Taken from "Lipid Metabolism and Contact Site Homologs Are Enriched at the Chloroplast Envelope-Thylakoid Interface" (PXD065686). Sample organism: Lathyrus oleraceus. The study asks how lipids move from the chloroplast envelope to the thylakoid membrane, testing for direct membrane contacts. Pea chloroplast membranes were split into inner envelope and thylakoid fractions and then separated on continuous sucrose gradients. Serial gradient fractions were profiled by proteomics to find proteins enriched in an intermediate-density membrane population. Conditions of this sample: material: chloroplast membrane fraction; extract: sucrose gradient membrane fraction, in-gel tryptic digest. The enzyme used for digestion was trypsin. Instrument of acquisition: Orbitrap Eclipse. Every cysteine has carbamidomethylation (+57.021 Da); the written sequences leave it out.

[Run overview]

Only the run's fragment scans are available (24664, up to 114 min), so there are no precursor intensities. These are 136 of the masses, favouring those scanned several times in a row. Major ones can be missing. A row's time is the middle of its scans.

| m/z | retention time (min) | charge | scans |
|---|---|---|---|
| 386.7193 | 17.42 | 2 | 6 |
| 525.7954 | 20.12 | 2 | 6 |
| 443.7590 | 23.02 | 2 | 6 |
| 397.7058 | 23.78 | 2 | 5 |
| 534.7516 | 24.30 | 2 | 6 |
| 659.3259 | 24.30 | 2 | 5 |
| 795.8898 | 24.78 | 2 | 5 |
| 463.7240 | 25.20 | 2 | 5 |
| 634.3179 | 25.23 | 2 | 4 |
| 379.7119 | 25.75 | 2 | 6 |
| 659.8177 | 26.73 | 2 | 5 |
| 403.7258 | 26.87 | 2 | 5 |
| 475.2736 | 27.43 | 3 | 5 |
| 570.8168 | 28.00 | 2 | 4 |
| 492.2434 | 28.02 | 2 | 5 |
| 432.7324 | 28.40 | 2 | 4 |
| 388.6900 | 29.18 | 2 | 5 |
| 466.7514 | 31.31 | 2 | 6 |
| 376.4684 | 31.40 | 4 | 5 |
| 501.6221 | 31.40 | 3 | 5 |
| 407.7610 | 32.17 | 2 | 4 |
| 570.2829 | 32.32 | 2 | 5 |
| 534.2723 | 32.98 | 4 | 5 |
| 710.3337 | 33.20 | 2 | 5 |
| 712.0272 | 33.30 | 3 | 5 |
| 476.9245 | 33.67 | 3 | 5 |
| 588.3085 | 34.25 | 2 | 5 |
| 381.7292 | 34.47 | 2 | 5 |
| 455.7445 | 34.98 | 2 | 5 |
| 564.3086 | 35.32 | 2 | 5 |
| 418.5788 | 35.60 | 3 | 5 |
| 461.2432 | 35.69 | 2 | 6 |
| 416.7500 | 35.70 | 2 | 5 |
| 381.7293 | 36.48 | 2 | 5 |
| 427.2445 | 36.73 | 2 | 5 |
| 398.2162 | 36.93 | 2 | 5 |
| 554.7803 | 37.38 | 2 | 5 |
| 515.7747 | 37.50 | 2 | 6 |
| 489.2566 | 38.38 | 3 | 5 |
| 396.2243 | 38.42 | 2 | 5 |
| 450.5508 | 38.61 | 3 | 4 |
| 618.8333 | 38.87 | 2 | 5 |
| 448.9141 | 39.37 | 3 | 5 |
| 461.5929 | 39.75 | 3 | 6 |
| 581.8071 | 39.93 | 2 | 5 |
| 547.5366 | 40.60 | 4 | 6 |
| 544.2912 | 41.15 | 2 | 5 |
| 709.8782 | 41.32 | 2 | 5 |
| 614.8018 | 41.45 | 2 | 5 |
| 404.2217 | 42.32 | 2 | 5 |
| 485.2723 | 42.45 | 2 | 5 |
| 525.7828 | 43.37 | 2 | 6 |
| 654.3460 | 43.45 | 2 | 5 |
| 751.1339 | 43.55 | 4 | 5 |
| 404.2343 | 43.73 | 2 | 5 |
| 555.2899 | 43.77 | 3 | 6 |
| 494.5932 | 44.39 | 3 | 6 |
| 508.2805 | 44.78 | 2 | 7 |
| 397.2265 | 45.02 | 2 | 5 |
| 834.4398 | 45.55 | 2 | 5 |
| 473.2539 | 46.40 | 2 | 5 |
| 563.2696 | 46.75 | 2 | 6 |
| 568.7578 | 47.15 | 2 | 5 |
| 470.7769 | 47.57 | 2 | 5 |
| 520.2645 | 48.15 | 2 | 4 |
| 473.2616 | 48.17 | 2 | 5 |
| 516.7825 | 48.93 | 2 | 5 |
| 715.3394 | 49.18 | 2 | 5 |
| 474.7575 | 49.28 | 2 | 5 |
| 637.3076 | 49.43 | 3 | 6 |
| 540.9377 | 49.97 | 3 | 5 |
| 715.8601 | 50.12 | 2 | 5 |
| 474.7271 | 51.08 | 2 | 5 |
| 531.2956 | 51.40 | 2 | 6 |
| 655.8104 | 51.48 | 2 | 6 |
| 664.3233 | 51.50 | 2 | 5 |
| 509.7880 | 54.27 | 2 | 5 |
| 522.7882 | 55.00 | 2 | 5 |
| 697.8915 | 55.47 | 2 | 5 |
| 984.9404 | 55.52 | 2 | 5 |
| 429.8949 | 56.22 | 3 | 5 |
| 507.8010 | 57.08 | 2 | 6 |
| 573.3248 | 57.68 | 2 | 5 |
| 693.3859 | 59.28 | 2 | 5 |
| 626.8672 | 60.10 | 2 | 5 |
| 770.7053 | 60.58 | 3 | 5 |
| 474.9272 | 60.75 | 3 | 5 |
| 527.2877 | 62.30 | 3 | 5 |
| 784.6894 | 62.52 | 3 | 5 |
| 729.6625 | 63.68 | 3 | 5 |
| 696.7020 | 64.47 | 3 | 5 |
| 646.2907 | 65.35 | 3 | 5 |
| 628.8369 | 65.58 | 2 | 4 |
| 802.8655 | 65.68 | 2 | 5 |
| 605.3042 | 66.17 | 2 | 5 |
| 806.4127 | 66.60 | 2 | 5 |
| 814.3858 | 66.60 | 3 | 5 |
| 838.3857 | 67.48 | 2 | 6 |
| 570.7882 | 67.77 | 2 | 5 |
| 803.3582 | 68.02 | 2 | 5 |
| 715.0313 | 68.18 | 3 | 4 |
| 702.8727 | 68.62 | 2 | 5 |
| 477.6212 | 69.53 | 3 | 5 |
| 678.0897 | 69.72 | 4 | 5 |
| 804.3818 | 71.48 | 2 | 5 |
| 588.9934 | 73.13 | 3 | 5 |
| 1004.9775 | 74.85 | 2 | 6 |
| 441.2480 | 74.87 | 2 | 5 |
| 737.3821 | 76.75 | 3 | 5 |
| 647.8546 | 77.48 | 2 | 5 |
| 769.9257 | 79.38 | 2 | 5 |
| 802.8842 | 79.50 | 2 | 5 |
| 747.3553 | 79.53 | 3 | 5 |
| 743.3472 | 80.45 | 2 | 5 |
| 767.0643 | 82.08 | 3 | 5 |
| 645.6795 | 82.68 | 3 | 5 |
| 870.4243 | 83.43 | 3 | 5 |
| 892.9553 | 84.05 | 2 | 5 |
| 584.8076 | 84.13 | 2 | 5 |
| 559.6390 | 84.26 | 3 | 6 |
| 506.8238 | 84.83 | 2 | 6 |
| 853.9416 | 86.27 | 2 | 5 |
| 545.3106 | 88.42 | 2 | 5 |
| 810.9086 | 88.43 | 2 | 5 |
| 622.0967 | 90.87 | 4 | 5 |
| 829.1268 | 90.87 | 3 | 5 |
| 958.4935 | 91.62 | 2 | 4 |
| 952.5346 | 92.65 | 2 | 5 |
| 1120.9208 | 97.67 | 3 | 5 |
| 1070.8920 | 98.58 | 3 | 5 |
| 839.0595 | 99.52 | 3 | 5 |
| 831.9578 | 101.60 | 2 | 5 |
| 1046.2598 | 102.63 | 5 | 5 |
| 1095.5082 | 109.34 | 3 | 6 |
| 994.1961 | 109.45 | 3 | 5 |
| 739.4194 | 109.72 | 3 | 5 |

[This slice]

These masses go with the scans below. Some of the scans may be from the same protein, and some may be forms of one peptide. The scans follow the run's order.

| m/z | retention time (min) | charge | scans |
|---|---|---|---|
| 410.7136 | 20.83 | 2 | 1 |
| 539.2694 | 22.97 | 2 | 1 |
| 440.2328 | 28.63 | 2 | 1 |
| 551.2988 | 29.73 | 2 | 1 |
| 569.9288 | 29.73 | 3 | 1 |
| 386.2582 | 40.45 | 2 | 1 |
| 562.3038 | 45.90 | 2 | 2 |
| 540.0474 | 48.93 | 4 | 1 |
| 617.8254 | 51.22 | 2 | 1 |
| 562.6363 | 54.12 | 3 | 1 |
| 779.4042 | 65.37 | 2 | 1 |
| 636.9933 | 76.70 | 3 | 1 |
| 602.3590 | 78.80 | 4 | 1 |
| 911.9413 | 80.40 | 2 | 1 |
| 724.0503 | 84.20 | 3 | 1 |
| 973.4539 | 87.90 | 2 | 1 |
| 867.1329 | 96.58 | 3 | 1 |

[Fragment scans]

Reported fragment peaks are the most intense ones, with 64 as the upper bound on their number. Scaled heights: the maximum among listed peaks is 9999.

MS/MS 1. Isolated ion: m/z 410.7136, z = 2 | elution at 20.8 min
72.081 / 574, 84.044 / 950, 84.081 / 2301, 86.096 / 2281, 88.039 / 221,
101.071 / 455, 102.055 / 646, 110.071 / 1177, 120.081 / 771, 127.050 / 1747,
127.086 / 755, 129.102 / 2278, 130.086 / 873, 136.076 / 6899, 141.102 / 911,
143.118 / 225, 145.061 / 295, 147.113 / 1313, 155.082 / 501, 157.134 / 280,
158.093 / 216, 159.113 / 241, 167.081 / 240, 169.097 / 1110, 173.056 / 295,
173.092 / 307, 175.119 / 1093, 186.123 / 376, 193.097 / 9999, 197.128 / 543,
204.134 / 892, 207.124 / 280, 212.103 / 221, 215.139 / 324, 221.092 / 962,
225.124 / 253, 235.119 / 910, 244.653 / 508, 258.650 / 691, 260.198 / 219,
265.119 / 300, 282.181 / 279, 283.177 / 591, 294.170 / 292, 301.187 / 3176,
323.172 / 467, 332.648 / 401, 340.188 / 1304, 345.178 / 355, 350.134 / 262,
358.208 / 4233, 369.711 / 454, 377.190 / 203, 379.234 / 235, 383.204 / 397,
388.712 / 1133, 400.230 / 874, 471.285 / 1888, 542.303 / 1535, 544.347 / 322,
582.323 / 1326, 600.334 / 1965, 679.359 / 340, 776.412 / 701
Peptide matches:
* GYELGPGK | 99%
Assignments: 147.11 -> y(1), 204.13 -> y(2), 301.19 -> y(3), 358.21 -> y(4), 600.33 -> y(6), 221.09 -> b(2), 350.13 -> b(3), 129.10 -> y(1)-H2O, 130.09 -> y(1)-NH3, 186.12 -> y(2)-H2O, 283.18 -> y(3)-H2O, 582.32 -> y(6)-H2O, 193.10 -> a(2), 127.09 -> internal GP-CO, 155.08 -> internal GP, 212.10 -> internal GPG, 84.04 -> Imm-E-H2O, 84.08 -> Imm-K-NH3, 86.10 -> Imm-L/I, 102.06 -> Imm-E, 136.08 -> Imm-Y
Probably co-isolated: GDPAIPHAAPQR [z=3] - 173.06 -> b(2), 175.12 -> y(1), 400.23 -> y(3), 542.30 -> y(5), 679.36 -> y(6), 776.41 -> y(7)

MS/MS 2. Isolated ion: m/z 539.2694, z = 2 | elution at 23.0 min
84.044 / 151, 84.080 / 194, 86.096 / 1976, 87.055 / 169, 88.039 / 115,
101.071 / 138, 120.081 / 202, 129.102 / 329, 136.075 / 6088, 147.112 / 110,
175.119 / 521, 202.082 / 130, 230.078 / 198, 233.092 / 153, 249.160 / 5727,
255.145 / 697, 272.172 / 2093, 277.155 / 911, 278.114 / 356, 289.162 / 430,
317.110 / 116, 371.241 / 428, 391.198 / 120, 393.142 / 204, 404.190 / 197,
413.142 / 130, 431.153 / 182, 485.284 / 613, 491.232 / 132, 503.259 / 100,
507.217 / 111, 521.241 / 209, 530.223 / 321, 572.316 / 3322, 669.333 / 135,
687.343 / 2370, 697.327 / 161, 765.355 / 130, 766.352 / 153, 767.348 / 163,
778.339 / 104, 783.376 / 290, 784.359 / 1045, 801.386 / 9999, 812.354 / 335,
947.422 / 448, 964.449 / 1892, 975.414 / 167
Peptide matches: none found

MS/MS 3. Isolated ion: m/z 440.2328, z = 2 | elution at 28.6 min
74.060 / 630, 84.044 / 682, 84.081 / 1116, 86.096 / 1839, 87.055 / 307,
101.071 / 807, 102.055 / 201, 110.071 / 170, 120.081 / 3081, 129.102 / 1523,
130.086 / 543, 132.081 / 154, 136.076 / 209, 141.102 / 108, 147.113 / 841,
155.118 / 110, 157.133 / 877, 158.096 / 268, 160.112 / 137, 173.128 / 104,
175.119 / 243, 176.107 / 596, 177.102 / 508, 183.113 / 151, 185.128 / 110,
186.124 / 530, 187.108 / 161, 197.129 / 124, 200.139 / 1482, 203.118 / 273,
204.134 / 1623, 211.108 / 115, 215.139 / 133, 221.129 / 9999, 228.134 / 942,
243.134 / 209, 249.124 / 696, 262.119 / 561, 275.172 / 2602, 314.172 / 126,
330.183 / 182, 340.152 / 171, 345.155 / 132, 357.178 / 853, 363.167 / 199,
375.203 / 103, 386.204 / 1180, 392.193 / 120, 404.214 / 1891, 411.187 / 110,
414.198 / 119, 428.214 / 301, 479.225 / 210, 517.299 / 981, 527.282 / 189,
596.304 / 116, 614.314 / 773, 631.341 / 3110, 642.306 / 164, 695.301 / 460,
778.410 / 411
Peptide matches:
* TFNEIQK | 85%
* TFNIEQK | 10%
Assignments, assuming the first: 147.11 -> y(1), 275.17 -> y(2), 517.30 -> y(4), 631.34 -> y(5), 778.41 -> y(6), 249.12 -> b(2), 363.17 -> b(3), 129.10 -> y(1)-H2O, 130.09 -> y(1)-NH3, 614.31 -> y(5)-NH3, 345.16 -> b(3)-H2O, 74.06 -> a(1), 221.13 -> a(2), 215.14 -> internal EI-CO, 243.13 -> internal EI, 262.12 -> internal FN, 357.18 -> internal NEI, 84.04 -> Imm-E-H2O, 84.08 -> Imm-K-NH3, 86.10 -> Imm-L/I, 87.06 -> Imm-N, 101.07 -> Imm-Q, 102.06 -> Imm-E, 120.08 -> Imm-F

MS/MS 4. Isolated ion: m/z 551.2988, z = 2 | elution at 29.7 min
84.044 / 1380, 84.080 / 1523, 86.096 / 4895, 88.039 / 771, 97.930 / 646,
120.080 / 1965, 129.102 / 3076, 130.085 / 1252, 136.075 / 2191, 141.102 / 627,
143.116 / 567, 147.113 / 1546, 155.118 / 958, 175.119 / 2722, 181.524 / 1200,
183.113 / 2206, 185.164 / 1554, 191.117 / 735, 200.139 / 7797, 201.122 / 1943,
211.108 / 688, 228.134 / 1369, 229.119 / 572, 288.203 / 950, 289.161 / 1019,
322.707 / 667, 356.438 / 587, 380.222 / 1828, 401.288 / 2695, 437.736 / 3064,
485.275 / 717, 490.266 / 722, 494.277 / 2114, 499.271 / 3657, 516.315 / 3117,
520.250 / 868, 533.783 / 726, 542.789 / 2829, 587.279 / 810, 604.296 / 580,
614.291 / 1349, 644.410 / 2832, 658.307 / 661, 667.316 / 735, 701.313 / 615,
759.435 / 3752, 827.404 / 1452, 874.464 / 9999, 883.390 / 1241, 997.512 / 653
Peptide matches:
* NLDDKDIIR | 99%
Assignments: 175.12 -> y(1), 288.20 -> y(2), 401.29 -> y(3), 516.32 -> y(4), 644.41 -> y(5), 322.71 -> y(5)++, 759.44 -> y(6), 380.22 -> y(6)++, 874.46 -> y(7), 437.74 -> y(7)++, 494.28 -> y(8)++, 228.13 -> b(2), 701.31 -> b(6), 485.28 -> y(8)-H2O++, 211.11 -> b(2)-NH3, 200.14 -> a(2), 542.79 -> precursor-NH3++, 201.12 -> internal LD-CO, 229.12 -> internal LD, 84.08 -> Imm-K-NH3, 86.10 -> Imm-L/I, 88.04 -> Imm-D

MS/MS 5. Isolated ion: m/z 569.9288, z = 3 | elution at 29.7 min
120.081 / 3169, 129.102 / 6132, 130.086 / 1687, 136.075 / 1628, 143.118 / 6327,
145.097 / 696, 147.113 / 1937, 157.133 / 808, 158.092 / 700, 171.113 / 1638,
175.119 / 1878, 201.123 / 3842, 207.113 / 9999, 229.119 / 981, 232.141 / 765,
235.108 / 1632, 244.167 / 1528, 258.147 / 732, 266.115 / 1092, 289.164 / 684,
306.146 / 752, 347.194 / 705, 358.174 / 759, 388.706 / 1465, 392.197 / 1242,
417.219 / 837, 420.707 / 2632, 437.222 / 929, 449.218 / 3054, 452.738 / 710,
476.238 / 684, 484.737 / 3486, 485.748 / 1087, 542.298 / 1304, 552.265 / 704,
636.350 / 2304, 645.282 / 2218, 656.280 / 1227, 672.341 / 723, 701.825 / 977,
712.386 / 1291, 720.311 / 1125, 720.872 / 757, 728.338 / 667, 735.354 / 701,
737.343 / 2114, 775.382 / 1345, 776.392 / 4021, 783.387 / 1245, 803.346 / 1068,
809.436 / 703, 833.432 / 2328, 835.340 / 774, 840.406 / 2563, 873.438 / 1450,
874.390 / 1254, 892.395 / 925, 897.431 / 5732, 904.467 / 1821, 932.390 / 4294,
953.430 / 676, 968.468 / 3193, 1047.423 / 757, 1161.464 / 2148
Peptide matches:
* SFALKNDPDDEEAEK | 99%
Assignments: 147.11 -> y(1), 347.19 -> y(3), 476.24 -> y(4), 720.31 -> y(6), 835.34 -> y(7), 932.39 -> y(8), 1047.42 -> y(9), 1161.46 -> y(10), 645.28 -> y(11)++, 701.83 -> y(12)++, 737.34 -> y(13)++, 235.11 -> b(2), 306.15 -> b(3), 776.39 -> b(7), 388.71 -> b(7)++, 873.44 -> b(8), 437.22 -> b(8)++, 552.27 -> b(10)++, 129.10 -> y(1)-H2O, 130.09 -> y(1)-NH3, 258.15 -> y(2)-H2O, 728.34 -> y(13)-H2O++, 207.11 -> a(2), 358.17 -> internal KND, 120.08 -> Imm-F

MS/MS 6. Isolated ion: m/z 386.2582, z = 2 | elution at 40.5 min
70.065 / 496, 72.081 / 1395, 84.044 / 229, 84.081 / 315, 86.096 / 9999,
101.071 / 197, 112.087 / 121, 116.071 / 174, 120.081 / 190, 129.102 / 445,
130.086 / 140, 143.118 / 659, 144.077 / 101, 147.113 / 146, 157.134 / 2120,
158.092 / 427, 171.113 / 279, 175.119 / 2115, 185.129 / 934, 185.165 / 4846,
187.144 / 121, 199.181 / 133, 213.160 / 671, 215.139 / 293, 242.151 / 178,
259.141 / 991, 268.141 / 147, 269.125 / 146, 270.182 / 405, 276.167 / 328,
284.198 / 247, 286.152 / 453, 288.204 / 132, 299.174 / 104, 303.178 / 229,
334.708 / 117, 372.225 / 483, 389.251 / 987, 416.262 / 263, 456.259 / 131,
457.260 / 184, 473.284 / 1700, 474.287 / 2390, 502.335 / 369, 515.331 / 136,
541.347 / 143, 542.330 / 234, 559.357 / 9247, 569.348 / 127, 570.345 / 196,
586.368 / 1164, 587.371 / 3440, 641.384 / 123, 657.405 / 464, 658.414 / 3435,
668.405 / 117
Peptide matches:
* LVGIITR | 80%
* LVGLITR | 15%
Assignments, assuming the first: 175.12 -> y(1), 276.17 -> y(2), 389.25 -> y(3), 502.34 -> y(4), 559.36 -> y(5), 213.16 -> b(2), 270.18 -> b(3), 158.09 -> y(1)-NH3, 259.14 -> y(2)-NH3, 372.23 -> y(3)-NH3, 541.35 -> y(5)-H2O, 542.33 -> y(5)-NH3, 185.17 -> a(2), 143.12 -> internal GI-CO, 171.11 -> internal GI, 187.14 -> internal IT-CO, 215.14 -> internal IT, 284.20 -> internal GII, 72.08 -> Imm-V, 86.10 -> Imm-L/I, 112.09 -> Imm-R-NH3
Probably co-isolated: LALGLQR [z=2] - 185.13 -> b(2), 303.18 -> y(2), 416.26 -> y(3), 473.28 -> y(4), 586.37 -> y(5), 657.41 -> y(6)

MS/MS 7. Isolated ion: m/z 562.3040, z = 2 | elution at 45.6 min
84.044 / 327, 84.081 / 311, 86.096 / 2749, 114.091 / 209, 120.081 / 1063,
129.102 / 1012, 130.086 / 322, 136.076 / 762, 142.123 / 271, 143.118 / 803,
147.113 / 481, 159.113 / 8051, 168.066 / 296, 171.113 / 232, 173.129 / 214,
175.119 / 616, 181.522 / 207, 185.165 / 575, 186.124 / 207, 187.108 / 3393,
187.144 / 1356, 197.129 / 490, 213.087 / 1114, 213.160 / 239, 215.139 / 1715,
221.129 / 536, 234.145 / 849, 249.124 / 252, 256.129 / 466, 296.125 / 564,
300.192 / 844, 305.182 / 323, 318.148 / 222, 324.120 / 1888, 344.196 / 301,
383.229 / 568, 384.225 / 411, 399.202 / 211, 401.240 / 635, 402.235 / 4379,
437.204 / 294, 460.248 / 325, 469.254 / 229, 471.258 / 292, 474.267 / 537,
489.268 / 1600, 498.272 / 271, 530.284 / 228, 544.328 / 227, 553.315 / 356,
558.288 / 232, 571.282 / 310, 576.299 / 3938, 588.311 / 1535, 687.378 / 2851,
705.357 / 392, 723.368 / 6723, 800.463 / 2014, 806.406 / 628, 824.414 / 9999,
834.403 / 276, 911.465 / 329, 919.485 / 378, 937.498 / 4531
Peptide matches:
* SVITFSSPASK | 99%
Assignments: 147.11 -> y(1), 234.15 -> y(2), 305.18 -> y(3), 402.24 -> y(4), 489.27 -> y(5), 576.30 -> y(6), 723.37 -> y(7), 824.41 -> y(8), 937.50 -> y(9), 469.25 -> y(9)++, 187.11 -> b(2), 300.19 -> b(3), 401.24 -> b(4), 129.10 -> y(1)-H2O, 130.09 -> y(1)-NH3, 384.23 -> y(4)-H2O, 471.26 -> y(5)-H2O, 558.29 -> y(6)-H2O, 705.36 -> y(7)-H2O, 806.41 -> y(8)-H2O, 919.49 -> y(9)-H2O, 460.25 -> y(9)-H2O++, 383.23 -> b(4)-H2O, 159.11 -> a(2), 185.17 -> internal VI-CO, 187.14 -> internal IT-CO, 197.13 -> internal IT-H2O, 213.16 -> internal VI, 215.14 -> internal IT, 221.13 -> internal TF-CO, 249.12 -> internal TF, 256.13 -> internal SPA, 84.08 -> Imm-K-NH3, 86.10 -> Imm-L/I, 120.08 -> Imm-F

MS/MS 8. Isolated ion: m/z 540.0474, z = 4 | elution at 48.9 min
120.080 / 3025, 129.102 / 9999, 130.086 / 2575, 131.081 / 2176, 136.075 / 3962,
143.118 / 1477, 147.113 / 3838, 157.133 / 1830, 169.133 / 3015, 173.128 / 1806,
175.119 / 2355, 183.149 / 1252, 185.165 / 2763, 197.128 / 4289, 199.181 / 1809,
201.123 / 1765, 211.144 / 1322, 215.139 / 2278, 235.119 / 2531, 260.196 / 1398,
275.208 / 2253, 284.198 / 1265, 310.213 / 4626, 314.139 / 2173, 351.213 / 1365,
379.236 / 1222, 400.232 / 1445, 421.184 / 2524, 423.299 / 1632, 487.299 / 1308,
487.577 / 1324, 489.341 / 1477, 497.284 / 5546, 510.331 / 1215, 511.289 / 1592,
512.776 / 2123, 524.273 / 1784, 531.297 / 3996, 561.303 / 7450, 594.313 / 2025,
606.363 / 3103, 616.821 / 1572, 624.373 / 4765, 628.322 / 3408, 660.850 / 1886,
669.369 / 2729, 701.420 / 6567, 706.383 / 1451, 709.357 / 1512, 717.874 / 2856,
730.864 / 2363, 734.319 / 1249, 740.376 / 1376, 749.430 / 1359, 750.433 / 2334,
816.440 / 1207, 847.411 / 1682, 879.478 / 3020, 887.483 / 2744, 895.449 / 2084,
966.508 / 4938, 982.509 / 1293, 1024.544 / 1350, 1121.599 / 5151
Peptide matches:
* IPVISNVNAQPHADPDTIKK | 99%
Assignments: 147.11 -> y(1), 275.21 -> y(2), 489.34 -> y(4), 701.42 -> y(6), 351.21 -> y(6)++, 816.44 -> y(7), 887.48 -> y(8), 1024.54 -> y(9), 512.78 -> y(9)++, 1121.60 -> y(10), 561.30 -> y(10)++, 660.85 -> y(12)++, 717.87 -> y(13)++, 211.14 -> b(2), 310.21 -> b(3), 423.30 -> b(4), 510.33 -> b(5), 624.37 -> b(6), 129.10 -> y(1)-H2O, 130.09 -> y(1)-NH3, 616.82 -> y(11)-NH3++, 709.36 -> y(13)-NH3++, 606.36 -> b(6)-H2O, 183.15 -> a(2), 421.18 -> internal PHAD, 511.29 -> internal PVISN

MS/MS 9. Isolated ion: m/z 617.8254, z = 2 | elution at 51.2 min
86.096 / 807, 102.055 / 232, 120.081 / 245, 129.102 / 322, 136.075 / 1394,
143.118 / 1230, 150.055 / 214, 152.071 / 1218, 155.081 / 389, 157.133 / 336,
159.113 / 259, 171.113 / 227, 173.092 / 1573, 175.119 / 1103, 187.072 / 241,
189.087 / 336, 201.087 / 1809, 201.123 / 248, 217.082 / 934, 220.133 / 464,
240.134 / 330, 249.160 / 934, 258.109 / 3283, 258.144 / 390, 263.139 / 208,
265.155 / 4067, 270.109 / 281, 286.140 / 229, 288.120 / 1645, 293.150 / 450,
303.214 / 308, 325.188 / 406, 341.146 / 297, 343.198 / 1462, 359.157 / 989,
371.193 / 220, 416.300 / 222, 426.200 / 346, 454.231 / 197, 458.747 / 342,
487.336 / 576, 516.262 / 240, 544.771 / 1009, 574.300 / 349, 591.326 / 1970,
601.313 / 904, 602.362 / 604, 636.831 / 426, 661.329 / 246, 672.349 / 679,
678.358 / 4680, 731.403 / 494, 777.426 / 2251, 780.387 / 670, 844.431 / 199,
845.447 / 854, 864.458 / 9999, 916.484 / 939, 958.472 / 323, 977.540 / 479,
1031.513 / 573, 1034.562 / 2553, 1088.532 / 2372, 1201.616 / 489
Peptide matches:
* AEGISVSPYGVR | 99%
Assignments: 175.12 -> y(1), 591.33 -> y(5), 678.36 -> y(6), 777.43 -> y(7), 864.46 -> y(8), 977.54 -> y(9), 1034.56 -> y(10), 201.09 -> b(2), 258.11 -> b(3), 371.19 -> b(4), 574.30 -> y(5)-NH3, 661.33 -> y(6)-NH3, 173.09 -> a(2), 343.20 -> a(4), 143.12 -> internal GI-CO, 171.11 -> internal GI, 187.07 -> internal EG, 201.12 -> internal IS, 240.13 -> internal GIS-H2O, 258.14 -> internal GIS, 86.10 -> Imm-L/I, 102.06 -> Imm-E, 136.08 -> Imm-Y

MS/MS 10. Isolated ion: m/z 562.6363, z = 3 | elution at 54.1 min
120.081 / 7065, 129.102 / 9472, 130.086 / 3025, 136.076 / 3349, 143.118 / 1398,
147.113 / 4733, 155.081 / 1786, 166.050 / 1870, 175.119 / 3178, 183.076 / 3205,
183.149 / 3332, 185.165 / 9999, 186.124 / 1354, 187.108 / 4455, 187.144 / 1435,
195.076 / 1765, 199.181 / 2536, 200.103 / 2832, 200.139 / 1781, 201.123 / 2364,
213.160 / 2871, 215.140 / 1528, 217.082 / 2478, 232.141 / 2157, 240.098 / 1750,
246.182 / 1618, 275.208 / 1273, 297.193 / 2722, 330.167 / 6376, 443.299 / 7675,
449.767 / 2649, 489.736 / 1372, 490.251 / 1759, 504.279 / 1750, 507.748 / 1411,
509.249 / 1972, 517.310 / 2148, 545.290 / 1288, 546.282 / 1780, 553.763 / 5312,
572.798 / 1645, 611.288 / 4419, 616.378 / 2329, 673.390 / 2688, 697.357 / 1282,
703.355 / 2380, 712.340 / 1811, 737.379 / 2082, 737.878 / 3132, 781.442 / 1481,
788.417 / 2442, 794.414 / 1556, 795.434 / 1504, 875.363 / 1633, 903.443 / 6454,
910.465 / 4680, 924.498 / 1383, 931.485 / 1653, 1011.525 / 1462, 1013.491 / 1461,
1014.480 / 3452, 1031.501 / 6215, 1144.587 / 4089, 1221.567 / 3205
Peptide matches:
* VLTDIIQDDTEPAKK | 99%
Assignments: 147.11 -> y(1), 275.21 -> y(2), 443.30 -> y(4), 673.39 -> y(6), 788.42 -> y(7), 903.44 -> y(8), 1031.50 -> y(9), 1144.59 -> y(10), 572.80 -> y(10)++, 737.38 -> y(13)++, 213.16 -> b(2), 129.10 -> y(1)-H2O, 130.09 -> y(1)-NH3, 1013.49 -> y(9)-H2O, 1014.48 -> y(9)-NH3, 507.75 -> y(9)-NH3++, 185.17 -> a(2), 297.19 -> internal PAK, 330.17 -> internal LTD, 737.88 -> y(13)++ M+1

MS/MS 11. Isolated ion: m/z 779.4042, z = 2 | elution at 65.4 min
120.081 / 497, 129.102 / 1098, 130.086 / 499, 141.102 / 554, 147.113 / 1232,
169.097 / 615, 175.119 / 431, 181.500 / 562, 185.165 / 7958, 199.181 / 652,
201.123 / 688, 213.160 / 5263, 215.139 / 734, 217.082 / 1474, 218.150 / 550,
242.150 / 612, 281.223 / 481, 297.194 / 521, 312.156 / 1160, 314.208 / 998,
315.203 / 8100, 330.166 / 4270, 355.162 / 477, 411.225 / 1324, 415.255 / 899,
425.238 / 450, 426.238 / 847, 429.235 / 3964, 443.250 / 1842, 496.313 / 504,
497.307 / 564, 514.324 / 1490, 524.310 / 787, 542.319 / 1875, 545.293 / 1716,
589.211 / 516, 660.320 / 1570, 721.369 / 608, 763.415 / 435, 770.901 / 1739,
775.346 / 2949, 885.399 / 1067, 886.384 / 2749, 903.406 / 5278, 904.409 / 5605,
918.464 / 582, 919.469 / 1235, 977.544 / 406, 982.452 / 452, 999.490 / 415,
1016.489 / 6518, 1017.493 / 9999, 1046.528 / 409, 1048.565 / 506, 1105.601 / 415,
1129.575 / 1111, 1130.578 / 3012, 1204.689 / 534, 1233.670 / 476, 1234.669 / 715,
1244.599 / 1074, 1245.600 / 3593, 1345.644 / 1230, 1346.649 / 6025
Relative to scan 10, the neutral mass is about 128.09 Da lighter. The peaks in common include scan 10's b(2) and y(1). Moved by the same mass: scan 10's y(4) to 315.20 (y(3) here), y(6) to 545.29 (y(5) here), y(7) to 660.32 (y(6) here), y(8) to 775.35 (y(7) here), y(9) to 903.41 (y(8) here).
Peptide matches:
* VLTDIIQDDTEPAK | 99%
Assignments: 147.11 -> y(1), 218.15 -> y(2), 315.20 -> y(3), 545.29 -> y(5), 660.32 -> y(6), 775.35 -> y(7), 903.41 -> y(8), 1016.49 -> y(9), 1129.58 -> y(10), 1244.60 -> y(11), 1345.64 -> y(12), 213.16 -> b(2), 314.21 -> b(3), 429.24 -> b(4), 542.32 -> b(5), 129.10 -> y(1)-H2O, 130.09 -> y(1)-NH3, 201.12 -> y(2)-NH3, 297.19 -> y(3)-H2O, 426.24 -> y(4)-H2O, 885.40 -> y(8)-H2O, 886.38 -> y(8)-NH3, 411.23 -> b(4)-H2O, 524.31 -> b(5)-H2O, 185.17 -> a(2), 514.32 -> a(5), 141.10 -> internal PA-CO, 169.10 -> internal PA, 215.14 -> internal LT, 217.08 -> internal TD, 242.15 -> internal IQ, 312.16 -> internal LTD-H2O, 330.17 -> internal LTD, 443.25 -> internal LTDI, 904.41 -> y(8) M+1

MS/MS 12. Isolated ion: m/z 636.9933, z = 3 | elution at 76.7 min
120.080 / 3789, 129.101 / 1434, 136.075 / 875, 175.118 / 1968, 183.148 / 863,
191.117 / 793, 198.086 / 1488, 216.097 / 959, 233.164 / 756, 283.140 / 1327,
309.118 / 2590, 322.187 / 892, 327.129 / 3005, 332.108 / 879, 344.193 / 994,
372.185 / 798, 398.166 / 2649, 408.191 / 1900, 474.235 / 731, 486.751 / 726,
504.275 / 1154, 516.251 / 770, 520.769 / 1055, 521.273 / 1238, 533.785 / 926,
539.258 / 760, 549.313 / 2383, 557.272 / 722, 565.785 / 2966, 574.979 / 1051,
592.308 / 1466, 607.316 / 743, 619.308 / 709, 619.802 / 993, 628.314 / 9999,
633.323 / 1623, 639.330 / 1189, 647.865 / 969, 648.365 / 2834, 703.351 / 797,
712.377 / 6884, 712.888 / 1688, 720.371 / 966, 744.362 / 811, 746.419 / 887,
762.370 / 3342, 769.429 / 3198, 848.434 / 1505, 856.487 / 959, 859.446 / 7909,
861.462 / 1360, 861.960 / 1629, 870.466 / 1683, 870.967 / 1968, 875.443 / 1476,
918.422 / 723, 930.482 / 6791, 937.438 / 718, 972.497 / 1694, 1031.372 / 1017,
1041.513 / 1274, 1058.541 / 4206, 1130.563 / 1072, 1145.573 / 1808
Peptide matches:
* VSNAFLFPGQGAQAIGM[+15.9949]GK | 90%
Assignments: 408.19 -> y(4), 521.27 -> y(5), 592.31 -> y(6), 720.37 -> y(7), 848.43 -> y(9), 1130.56 -> y(12), 565.79 -> y(12)++, 639.33 -> y(13)++, 372.19 -> b(4), 129.10 -> y(1)-H2O, 703.35 -> y(7)-NH3, 533.79 -> y(12)-CH4SO++, 557.27 -> y(12)-NH3++, 607.32 -> y(13)-CH4SO++, 283.14 -> b(3)-H2O, 762.37 -> b(7)-NH3, 859.45 -> b(8)-NH3, 344.19 -> a(4), 539.26 -> internal PGQGAQ, 120.08 -> Imm-F
Probably co-isolated: QSQAFYNLFR [z=2] - 175.12 -> y(1), 216.10 -> b(2), 322.19 -> y(2), 549.31 -> y(4), 712.38 -> y(5), 930.48 -> y(7), 1058.54 -> y(8), 1145.57 -> y(9)

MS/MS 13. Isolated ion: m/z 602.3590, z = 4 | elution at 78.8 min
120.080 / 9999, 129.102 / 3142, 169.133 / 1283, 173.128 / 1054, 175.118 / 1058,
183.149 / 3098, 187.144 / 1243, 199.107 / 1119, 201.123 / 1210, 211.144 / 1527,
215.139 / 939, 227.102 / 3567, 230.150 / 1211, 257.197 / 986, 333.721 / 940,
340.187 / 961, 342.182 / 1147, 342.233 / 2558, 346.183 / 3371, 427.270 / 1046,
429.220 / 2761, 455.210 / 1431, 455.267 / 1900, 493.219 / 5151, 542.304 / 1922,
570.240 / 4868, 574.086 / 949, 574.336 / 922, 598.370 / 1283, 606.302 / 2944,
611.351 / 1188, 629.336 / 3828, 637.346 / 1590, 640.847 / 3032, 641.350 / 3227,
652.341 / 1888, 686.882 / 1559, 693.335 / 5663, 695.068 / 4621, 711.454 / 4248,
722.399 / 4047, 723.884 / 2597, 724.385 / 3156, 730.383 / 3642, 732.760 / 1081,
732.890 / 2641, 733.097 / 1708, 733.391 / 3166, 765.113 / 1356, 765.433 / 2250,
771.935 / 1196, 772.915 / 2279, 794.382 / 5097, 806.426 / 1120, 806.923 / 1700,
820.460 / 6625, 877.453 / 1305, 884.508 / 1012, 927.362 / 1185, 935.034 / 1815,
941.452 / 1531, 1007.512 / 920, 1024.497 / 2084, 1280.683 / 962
Peptide matches:
* IPITITKPVAVIDRPPQVSFSK | 90%
Assignments: 637.35 -> y(11)++, 686.88 -> y(12)++, 722.40 -> y(13)++, 771.94 -> y(14)++, 820.46 -> y(15)++, 884.51 -> y(16)++, 935.03 -> y(17)++, 695.07 -> y(19)+++, 732.76 -> y(20)+++, 765.11 -> y(21)+++, 574.09 -> y(21)++++, 211.14 -> b(2), 129.10 -> y(1)-H2O, 183.15 -> a(2), 120.08 -> Imm-F, 574.34 -> y(21)++++ M+1, 733.10 -> y(20)+++ M+1
Probably co-isolated: KKPPFIPEIDDPSFTSLM[+15.9949]GNR [z=4] - 175.12 -> y(1), 257.20 -> b(2), 346.18 -> y(3), 493.22 -> y(4), 598.37 -> b(5), 606.30 -> y(5), 693.34 -> y(6), 711.45 -> b(6), 794.38 -> y(7), 941.45 -> y(8), 1280.68 -> b(11)

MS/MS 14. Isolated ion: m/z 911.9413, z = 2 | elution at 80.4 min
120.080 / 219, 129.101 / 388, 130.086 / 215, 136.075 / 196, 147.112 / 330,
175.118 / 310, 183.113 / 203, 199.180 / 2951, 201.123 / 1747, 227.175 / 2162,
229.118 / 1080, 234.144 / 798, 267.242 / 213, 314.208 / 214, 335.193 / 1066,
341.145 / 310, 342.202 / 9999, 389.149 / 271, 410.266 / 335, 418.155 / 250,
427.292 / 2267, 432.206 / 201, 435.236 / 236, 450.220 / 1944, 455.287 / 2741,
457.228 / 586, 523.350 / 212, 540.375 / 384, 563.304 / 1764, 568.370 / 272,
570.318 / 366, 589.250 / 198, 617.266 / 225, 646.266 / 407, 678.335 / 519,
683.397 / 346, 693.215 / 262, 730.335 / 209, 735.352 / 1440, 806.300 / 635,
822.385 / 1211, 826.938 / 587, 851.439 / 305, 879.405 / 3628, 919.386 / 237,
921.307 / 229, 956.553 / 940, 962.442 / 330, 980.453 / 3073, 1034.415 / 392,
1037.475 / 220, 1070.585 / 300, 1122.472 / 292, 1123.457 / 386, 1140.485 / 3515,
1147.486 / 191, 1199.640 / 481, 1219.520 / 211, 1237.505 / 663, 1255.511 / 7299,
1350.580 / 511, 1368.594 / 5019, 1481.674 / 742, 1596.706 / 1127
Peptide matches:
* ILDILDCTGSGDIDTSK | 99%
Assignments: 147.11 -> y(1), 234.14 -> y(2), 335.19 -> y(3), 450.22 -> y(4), 563.30 -> y(5), 678.34 -> y(6), 735.35 -> y(7), 822.39 -> y(8), 879.41 -> y(9), 980.45 -> y(10), 1140.49 -> y(11), 1255.51 -> y(12), 1368.59 -> y(13), 1481.67 -> y(14), 1596.71 -> y(15), 227.18 -> b(2), 342.20 -> b(3), 455.29 -> b(4), 568.37 -> b(5), 683.40 -> b(6), 129.10 -> y(1)-H2O, 130.09 -> y(1)-NH3, 432.21 -> y(4)-H2O, 962.44 -> y(10)-H2O, 1122.47 -> y(11)-H2O, 1123.46 -> y(11)-NH3, 1237.51 -> y(12)-H2O, 1350.58 -> y(13)-H2O, 199.18 -> a(2), 314.21 -> a(3), 427.29 -> a(4), 540.38 -> a(5), 201.12 -> internal LD-CO, 229.12 -> internal LD, 389.15 -> internal LDC, 457.23 -> internal DILD

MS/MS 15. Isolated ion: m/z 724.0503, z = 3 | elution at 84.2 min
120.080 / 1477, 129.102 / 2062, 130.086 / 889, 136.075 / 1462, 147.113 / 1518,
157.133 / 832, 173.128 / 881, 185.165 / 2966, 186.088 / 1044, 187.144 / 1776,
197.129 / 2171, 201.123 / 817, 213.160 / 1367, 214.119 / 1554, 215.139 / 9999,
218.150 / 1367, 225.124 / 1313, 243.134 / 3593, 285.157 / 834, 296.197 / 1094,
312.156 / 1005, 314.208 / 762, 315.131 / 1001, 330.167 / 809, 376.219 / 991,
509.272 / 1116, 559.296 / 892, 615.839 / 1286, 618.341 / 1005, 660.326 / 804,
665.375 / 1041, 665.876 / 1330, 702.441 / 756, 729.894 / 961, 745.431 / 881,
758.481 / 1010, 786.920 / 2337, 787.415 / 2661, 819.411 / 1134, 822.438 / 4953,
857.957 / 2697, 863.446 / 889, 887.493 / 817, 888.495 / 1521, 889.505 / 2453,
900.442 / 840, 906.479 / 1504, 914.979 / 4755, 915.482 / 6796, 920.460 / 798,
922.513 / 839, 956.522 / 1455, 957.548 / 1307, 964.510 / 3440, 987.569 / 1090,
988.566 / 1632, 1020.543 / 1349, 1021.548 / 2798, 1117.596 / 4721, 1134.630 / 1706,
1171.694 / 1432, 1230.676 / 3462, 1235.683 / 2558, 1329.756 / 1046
Peptide matches:
* EIVNAANEVIGSIDREELAK | 99%
Assignments: 147.11 -> y(1), 218.15 -> y(2), 745.43 -> y(6), 1117.60 -> y(10), 559.30 -> y(10)++, 1230.68 -> y(11), 615.84 -> y(11)++, 1329.76 -> y(12), 665.38 -> y(12)++, 729.89 -> y(13)++, 786.92 -> y(14)++, 822.44 -> y(15)++, 857.96 -> y(16)++, 914.98 -> y(17)++, 964.51 -> y(18)++, 243.13 -> b(2), 920.46 -> b(17)++, 129.10 -> y(1)-H2O, 130.09 -> y(1)-NH3, 201.12 -> y(2)-NH3, 225.12 -> b(2)-H2O, 509.27 -> b(5)-H2O, 215.14 -> a(2), 314.21 -> a(3), 185.17 -> internal IV-CO, 186.09 -> internal NA, 213.16 -> internal IV, 214.12 -> internal VN, 285.16 -> internal VNA, 315.13 -> internal ANE, 665.88 -> y(12)++ M+1, 787.42 -> y(14)++ M+1, 915.48 -> y(17)++ M+1

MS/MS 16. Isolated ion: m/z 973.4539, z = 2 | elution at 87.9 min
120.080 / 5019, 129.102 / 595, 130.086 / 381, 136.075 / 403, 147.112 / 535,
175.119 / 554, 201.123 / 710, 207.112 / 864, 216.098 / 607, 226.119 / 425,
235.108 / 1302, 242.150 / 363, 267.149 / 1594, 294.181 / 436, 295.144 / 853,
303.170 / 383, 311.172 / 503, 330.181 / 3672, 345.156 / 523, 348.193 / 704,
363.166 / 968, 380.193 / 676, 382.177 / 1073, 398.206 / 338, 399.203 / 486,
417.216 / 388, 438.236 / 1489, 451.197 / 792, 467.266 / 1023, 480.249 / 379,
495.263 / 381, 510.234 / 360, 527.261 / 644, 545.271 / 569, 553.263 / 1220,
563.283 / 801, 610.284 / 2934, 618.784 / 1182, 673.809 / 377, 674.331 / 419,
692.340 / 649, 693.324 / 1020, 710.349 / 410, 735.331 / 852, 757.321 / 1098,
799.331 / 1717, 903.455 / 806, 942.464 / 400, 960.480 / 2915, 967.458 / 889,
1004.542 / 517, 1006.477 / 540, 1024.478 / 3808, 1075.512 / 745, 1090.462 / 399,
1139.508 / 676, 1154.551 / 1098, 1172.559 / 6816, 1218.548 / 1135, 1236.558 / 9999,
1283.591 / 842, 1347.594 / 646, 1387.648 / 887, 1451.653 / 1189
Peptide matches:
* LSFFSQPDGPLM[+15.9949]GN[+0.9840]GSFK | 99%
Assignments: 147.11 -> y(1), 294.18 -> y(2), 438.24 -> y(4), 553.26 -> y(5), 610.28 -> y(6), 757.32 -> y(7), 967.46 -> y(9), 1024.48 -> y(10), 1139.51 -> y(11), 1236.56 -> y(12), 618.78 -> y(12)++, 1451.65 -> y(14), 201.12 -> b(2), 348.19 -> b(3), 495.26 -> b(4), 710.35 -> b(6), 129.10 -> y(1)-H2O, 130.09 -> y(1)-NH3, 903.46 -> y(9)-CH4SO, 960.48 -> y(10)-CH4SO, 1006.48 -> y(10)-H2O, 1075.51 -> y(11)-CH4SO, 1218.55 -> y(12)-H2O, 1347.59 -> y(13)-NH3, 673.81 -> y(13)-H2O++, 1387.65 -> y(14)-CH4SO, 330.18 -> b(3)-H2O, 692.34 -> b(6)-H2O, 693.32 -> b(6)-NH3, 1172.56 -> b(11)-NH3, 467.27 -> a(4), 207.11 -> internal SF-CO, 216.10 -> internal SQ, 226.12 -> internal QP, 235.11 -> internal SF, 267.15 -> internal FF-CO, 295.14 -> internal FF, 345.16 -> internal FSQ-H2O, 363.17 -> internal FSQ, 382.18 -> internal SFF, 480.25 -> internal PDGPL, 510.23 -> internal FFSQ, 120.08 -> Imm-F

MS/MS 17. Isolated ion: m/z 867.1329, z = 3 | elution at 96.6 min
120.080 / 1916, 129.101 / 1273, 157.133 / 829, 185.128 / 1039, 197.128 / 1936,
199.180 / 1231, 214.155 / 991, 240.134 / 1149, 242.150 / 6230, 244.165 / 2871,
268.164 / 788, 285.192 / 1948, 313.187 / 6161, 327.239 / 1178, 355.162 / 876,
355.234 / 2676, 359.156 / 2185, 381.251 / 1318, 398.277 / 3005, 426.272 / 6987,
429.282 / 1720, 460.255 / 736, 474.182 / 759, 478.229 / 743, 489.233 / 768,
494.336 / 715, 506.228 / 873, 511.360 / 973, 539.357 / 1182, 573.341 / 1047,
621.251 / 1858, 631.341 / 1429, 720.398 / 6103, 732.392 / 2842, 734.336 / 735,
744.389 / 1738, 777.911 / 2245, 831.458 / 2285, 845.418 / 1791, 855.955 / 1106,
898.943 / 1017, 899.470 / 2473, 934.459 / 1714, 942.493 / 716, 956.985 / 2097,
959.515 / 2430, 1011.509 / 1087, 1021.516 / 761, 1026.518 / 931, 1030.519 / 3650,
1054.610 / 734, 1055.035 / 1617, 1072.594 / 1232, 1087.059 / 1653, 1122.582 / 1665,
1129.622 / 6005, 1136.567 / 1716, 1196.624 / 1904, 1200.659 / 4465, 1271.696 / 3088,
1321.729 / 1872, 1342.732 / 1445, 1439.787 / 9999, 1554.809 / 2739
Peptide matches:
* GALIAIFDSGVDPAAAGLQVTSDGKPK via the M+1 peak | 99%
Assignments: 244.17 -> y(2), 429.28 -> y(4), 631.34 -> y(6), 732.39 -> y(7), 831.46 -> y(8), 959.52 -> y(9), 1072.59 -> y(10), 1129.62 -> y(11), 1200.66 -> y(12), 1271.70 -> y(13), 1342.73 -> y(14), 1439.79 -> y(15), 720.40 -> y(15)++, 1554.81 -> y(16), 777.91 -> y(16)++, 855.96 -> y(18)++, 899.47 -> y(19)++, 956.99 -> y(20)++, 1030.52 -> y(21)++, 1087.06 -> y(22)++, 1122.58 -> y(23)++, 242.15 -> b(3), 355.23 -> b(4), 426.27 -> b(5), 539.36 -> b(6), 129.10 -> y(1)-H2O, 942.49 -> y(9)-NH3, 1021.52 -> y(21)-H2O++, 214.16 -> a(3), 327.24 -> a(4), 398.28 -> a(5), 511.36 -> a(6), 157.13 -> internal AL-CO, 185.13 -> internal AL, 240.13 -> internal PAA, 313.19 -> internal AAGL, 355.16 -> internal DPAA, 359.16 -> internal DSGV, 120.08 -> Imm-F

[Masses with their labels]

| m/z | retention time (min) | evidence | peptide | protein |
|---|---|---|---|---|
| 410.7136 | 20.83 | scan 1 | GYELGPGK | Malonyl-CoA:ACP transacylase (MAT) domain-containing protein (A0A9D4WU58) |
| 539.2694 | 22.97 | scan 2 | unassigned | - |
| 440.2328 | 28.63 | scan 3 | TFNEIQK | a variant or close relative of CBS domain-containing protein cbsx1 (A0A9D4YI27) |
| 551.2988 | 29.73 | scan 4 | NLDDKDIIR | Tripeptidyl-peptidase 2 (A0A9D5A9N1) |
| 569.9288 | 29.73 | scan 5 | SFALKNDPDDEEAEK | Tripeptidyl-peptidase 2 (A0A9D5A9N1) |
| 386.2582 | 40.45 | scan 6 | LVGIITR (I or L uncertain) | CBS domain-containing protein cbsx1 (A0A9D4YI27) |
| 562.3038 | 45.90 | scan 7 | SVITFSSPASK | Tripeptidyl-peptidase 2 (A0A9D5A9N1) |
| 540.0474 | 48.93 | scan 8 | IPVISNVNAQPHADPDTIKK | Malonyl-CoA:ACP transacylase (MAT) domain-containing protein (A0A9D4WU58) |
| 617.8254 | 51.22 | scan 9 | AEGISVSPYGVR | Tripeptidyl-peptidase 2 (A0A9D5A9N1) |
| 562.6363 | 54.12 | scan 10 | VLTDIIQDDTEPAKK | Tripeptidyl-peptidase 2 (A0A9D5A9N1) |
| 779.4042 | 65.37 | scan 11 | VLTDIIQDDTEPAK | Tripeptidyl-peptidase 2 (A0A9D5A9N1) |
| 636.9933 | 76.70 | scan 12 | VSNAFLFPGQGAQAIGM[+15.9949]GK | Malonyl-CoA:ACP transacylase (MAT) domain-containing protein (A0A9D4WU58) |
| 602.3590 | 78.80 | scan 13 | IPITITKPVAVIDRPPQVSFSK | Tripeptidyl-peptidase 2 (A0A9D5A9N1) |
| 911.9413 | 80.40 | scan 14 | ILDILDCTGSGDIDTSK | Tripeptidyl-peptidase 2 (A0A9D5A9N1) |
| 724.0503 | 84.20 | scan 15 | EIVNAANEVIGSIDREELAK | Tripeptidyl-peptidase 2 (A0A9D5A9N1) |
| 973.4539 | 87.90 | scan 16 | LSFFSQPDGPLM[+15.9949]GN[+0.9840]GSFK | Tripeptidyl-peptidase 2 (A0A9D5A9N1) |
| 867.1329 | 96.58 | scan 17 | GALIAIFDSGVDPAAAGLQVTSDGKPK via the M+1 peak | Tripeptidyl-peptidase 2 (A0A9D5A9N1) |

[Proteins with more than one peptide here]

- Scans 1, 8 and 12: 3 peptides of Malonyl-CoA:ACP transacylase (MAT) domain-containing protein (KIW84_054376, A0A9D4WU58). These scans cover residues 77-95, 309-328 and 355-362 of its 382 residues.
- Scans 3 and 6: 2 peptides of CBS domain-containing protein cbsx1 (KIW84_024927, A0A9D4YI27) or of its close relatives.
- Scans 4, 5, 7, 9, 10, 11, 13, 14, 15, 16 and 17: 11 peptides of Tripeptidyl-peptidase 2 (KIW84_065364, A0A9D5A9N1). These scans cover residues 139-182, 578-589, 749-770, 825-835, 1033-1059, 1214-1248 and 1346-1360 of its 1397 residues.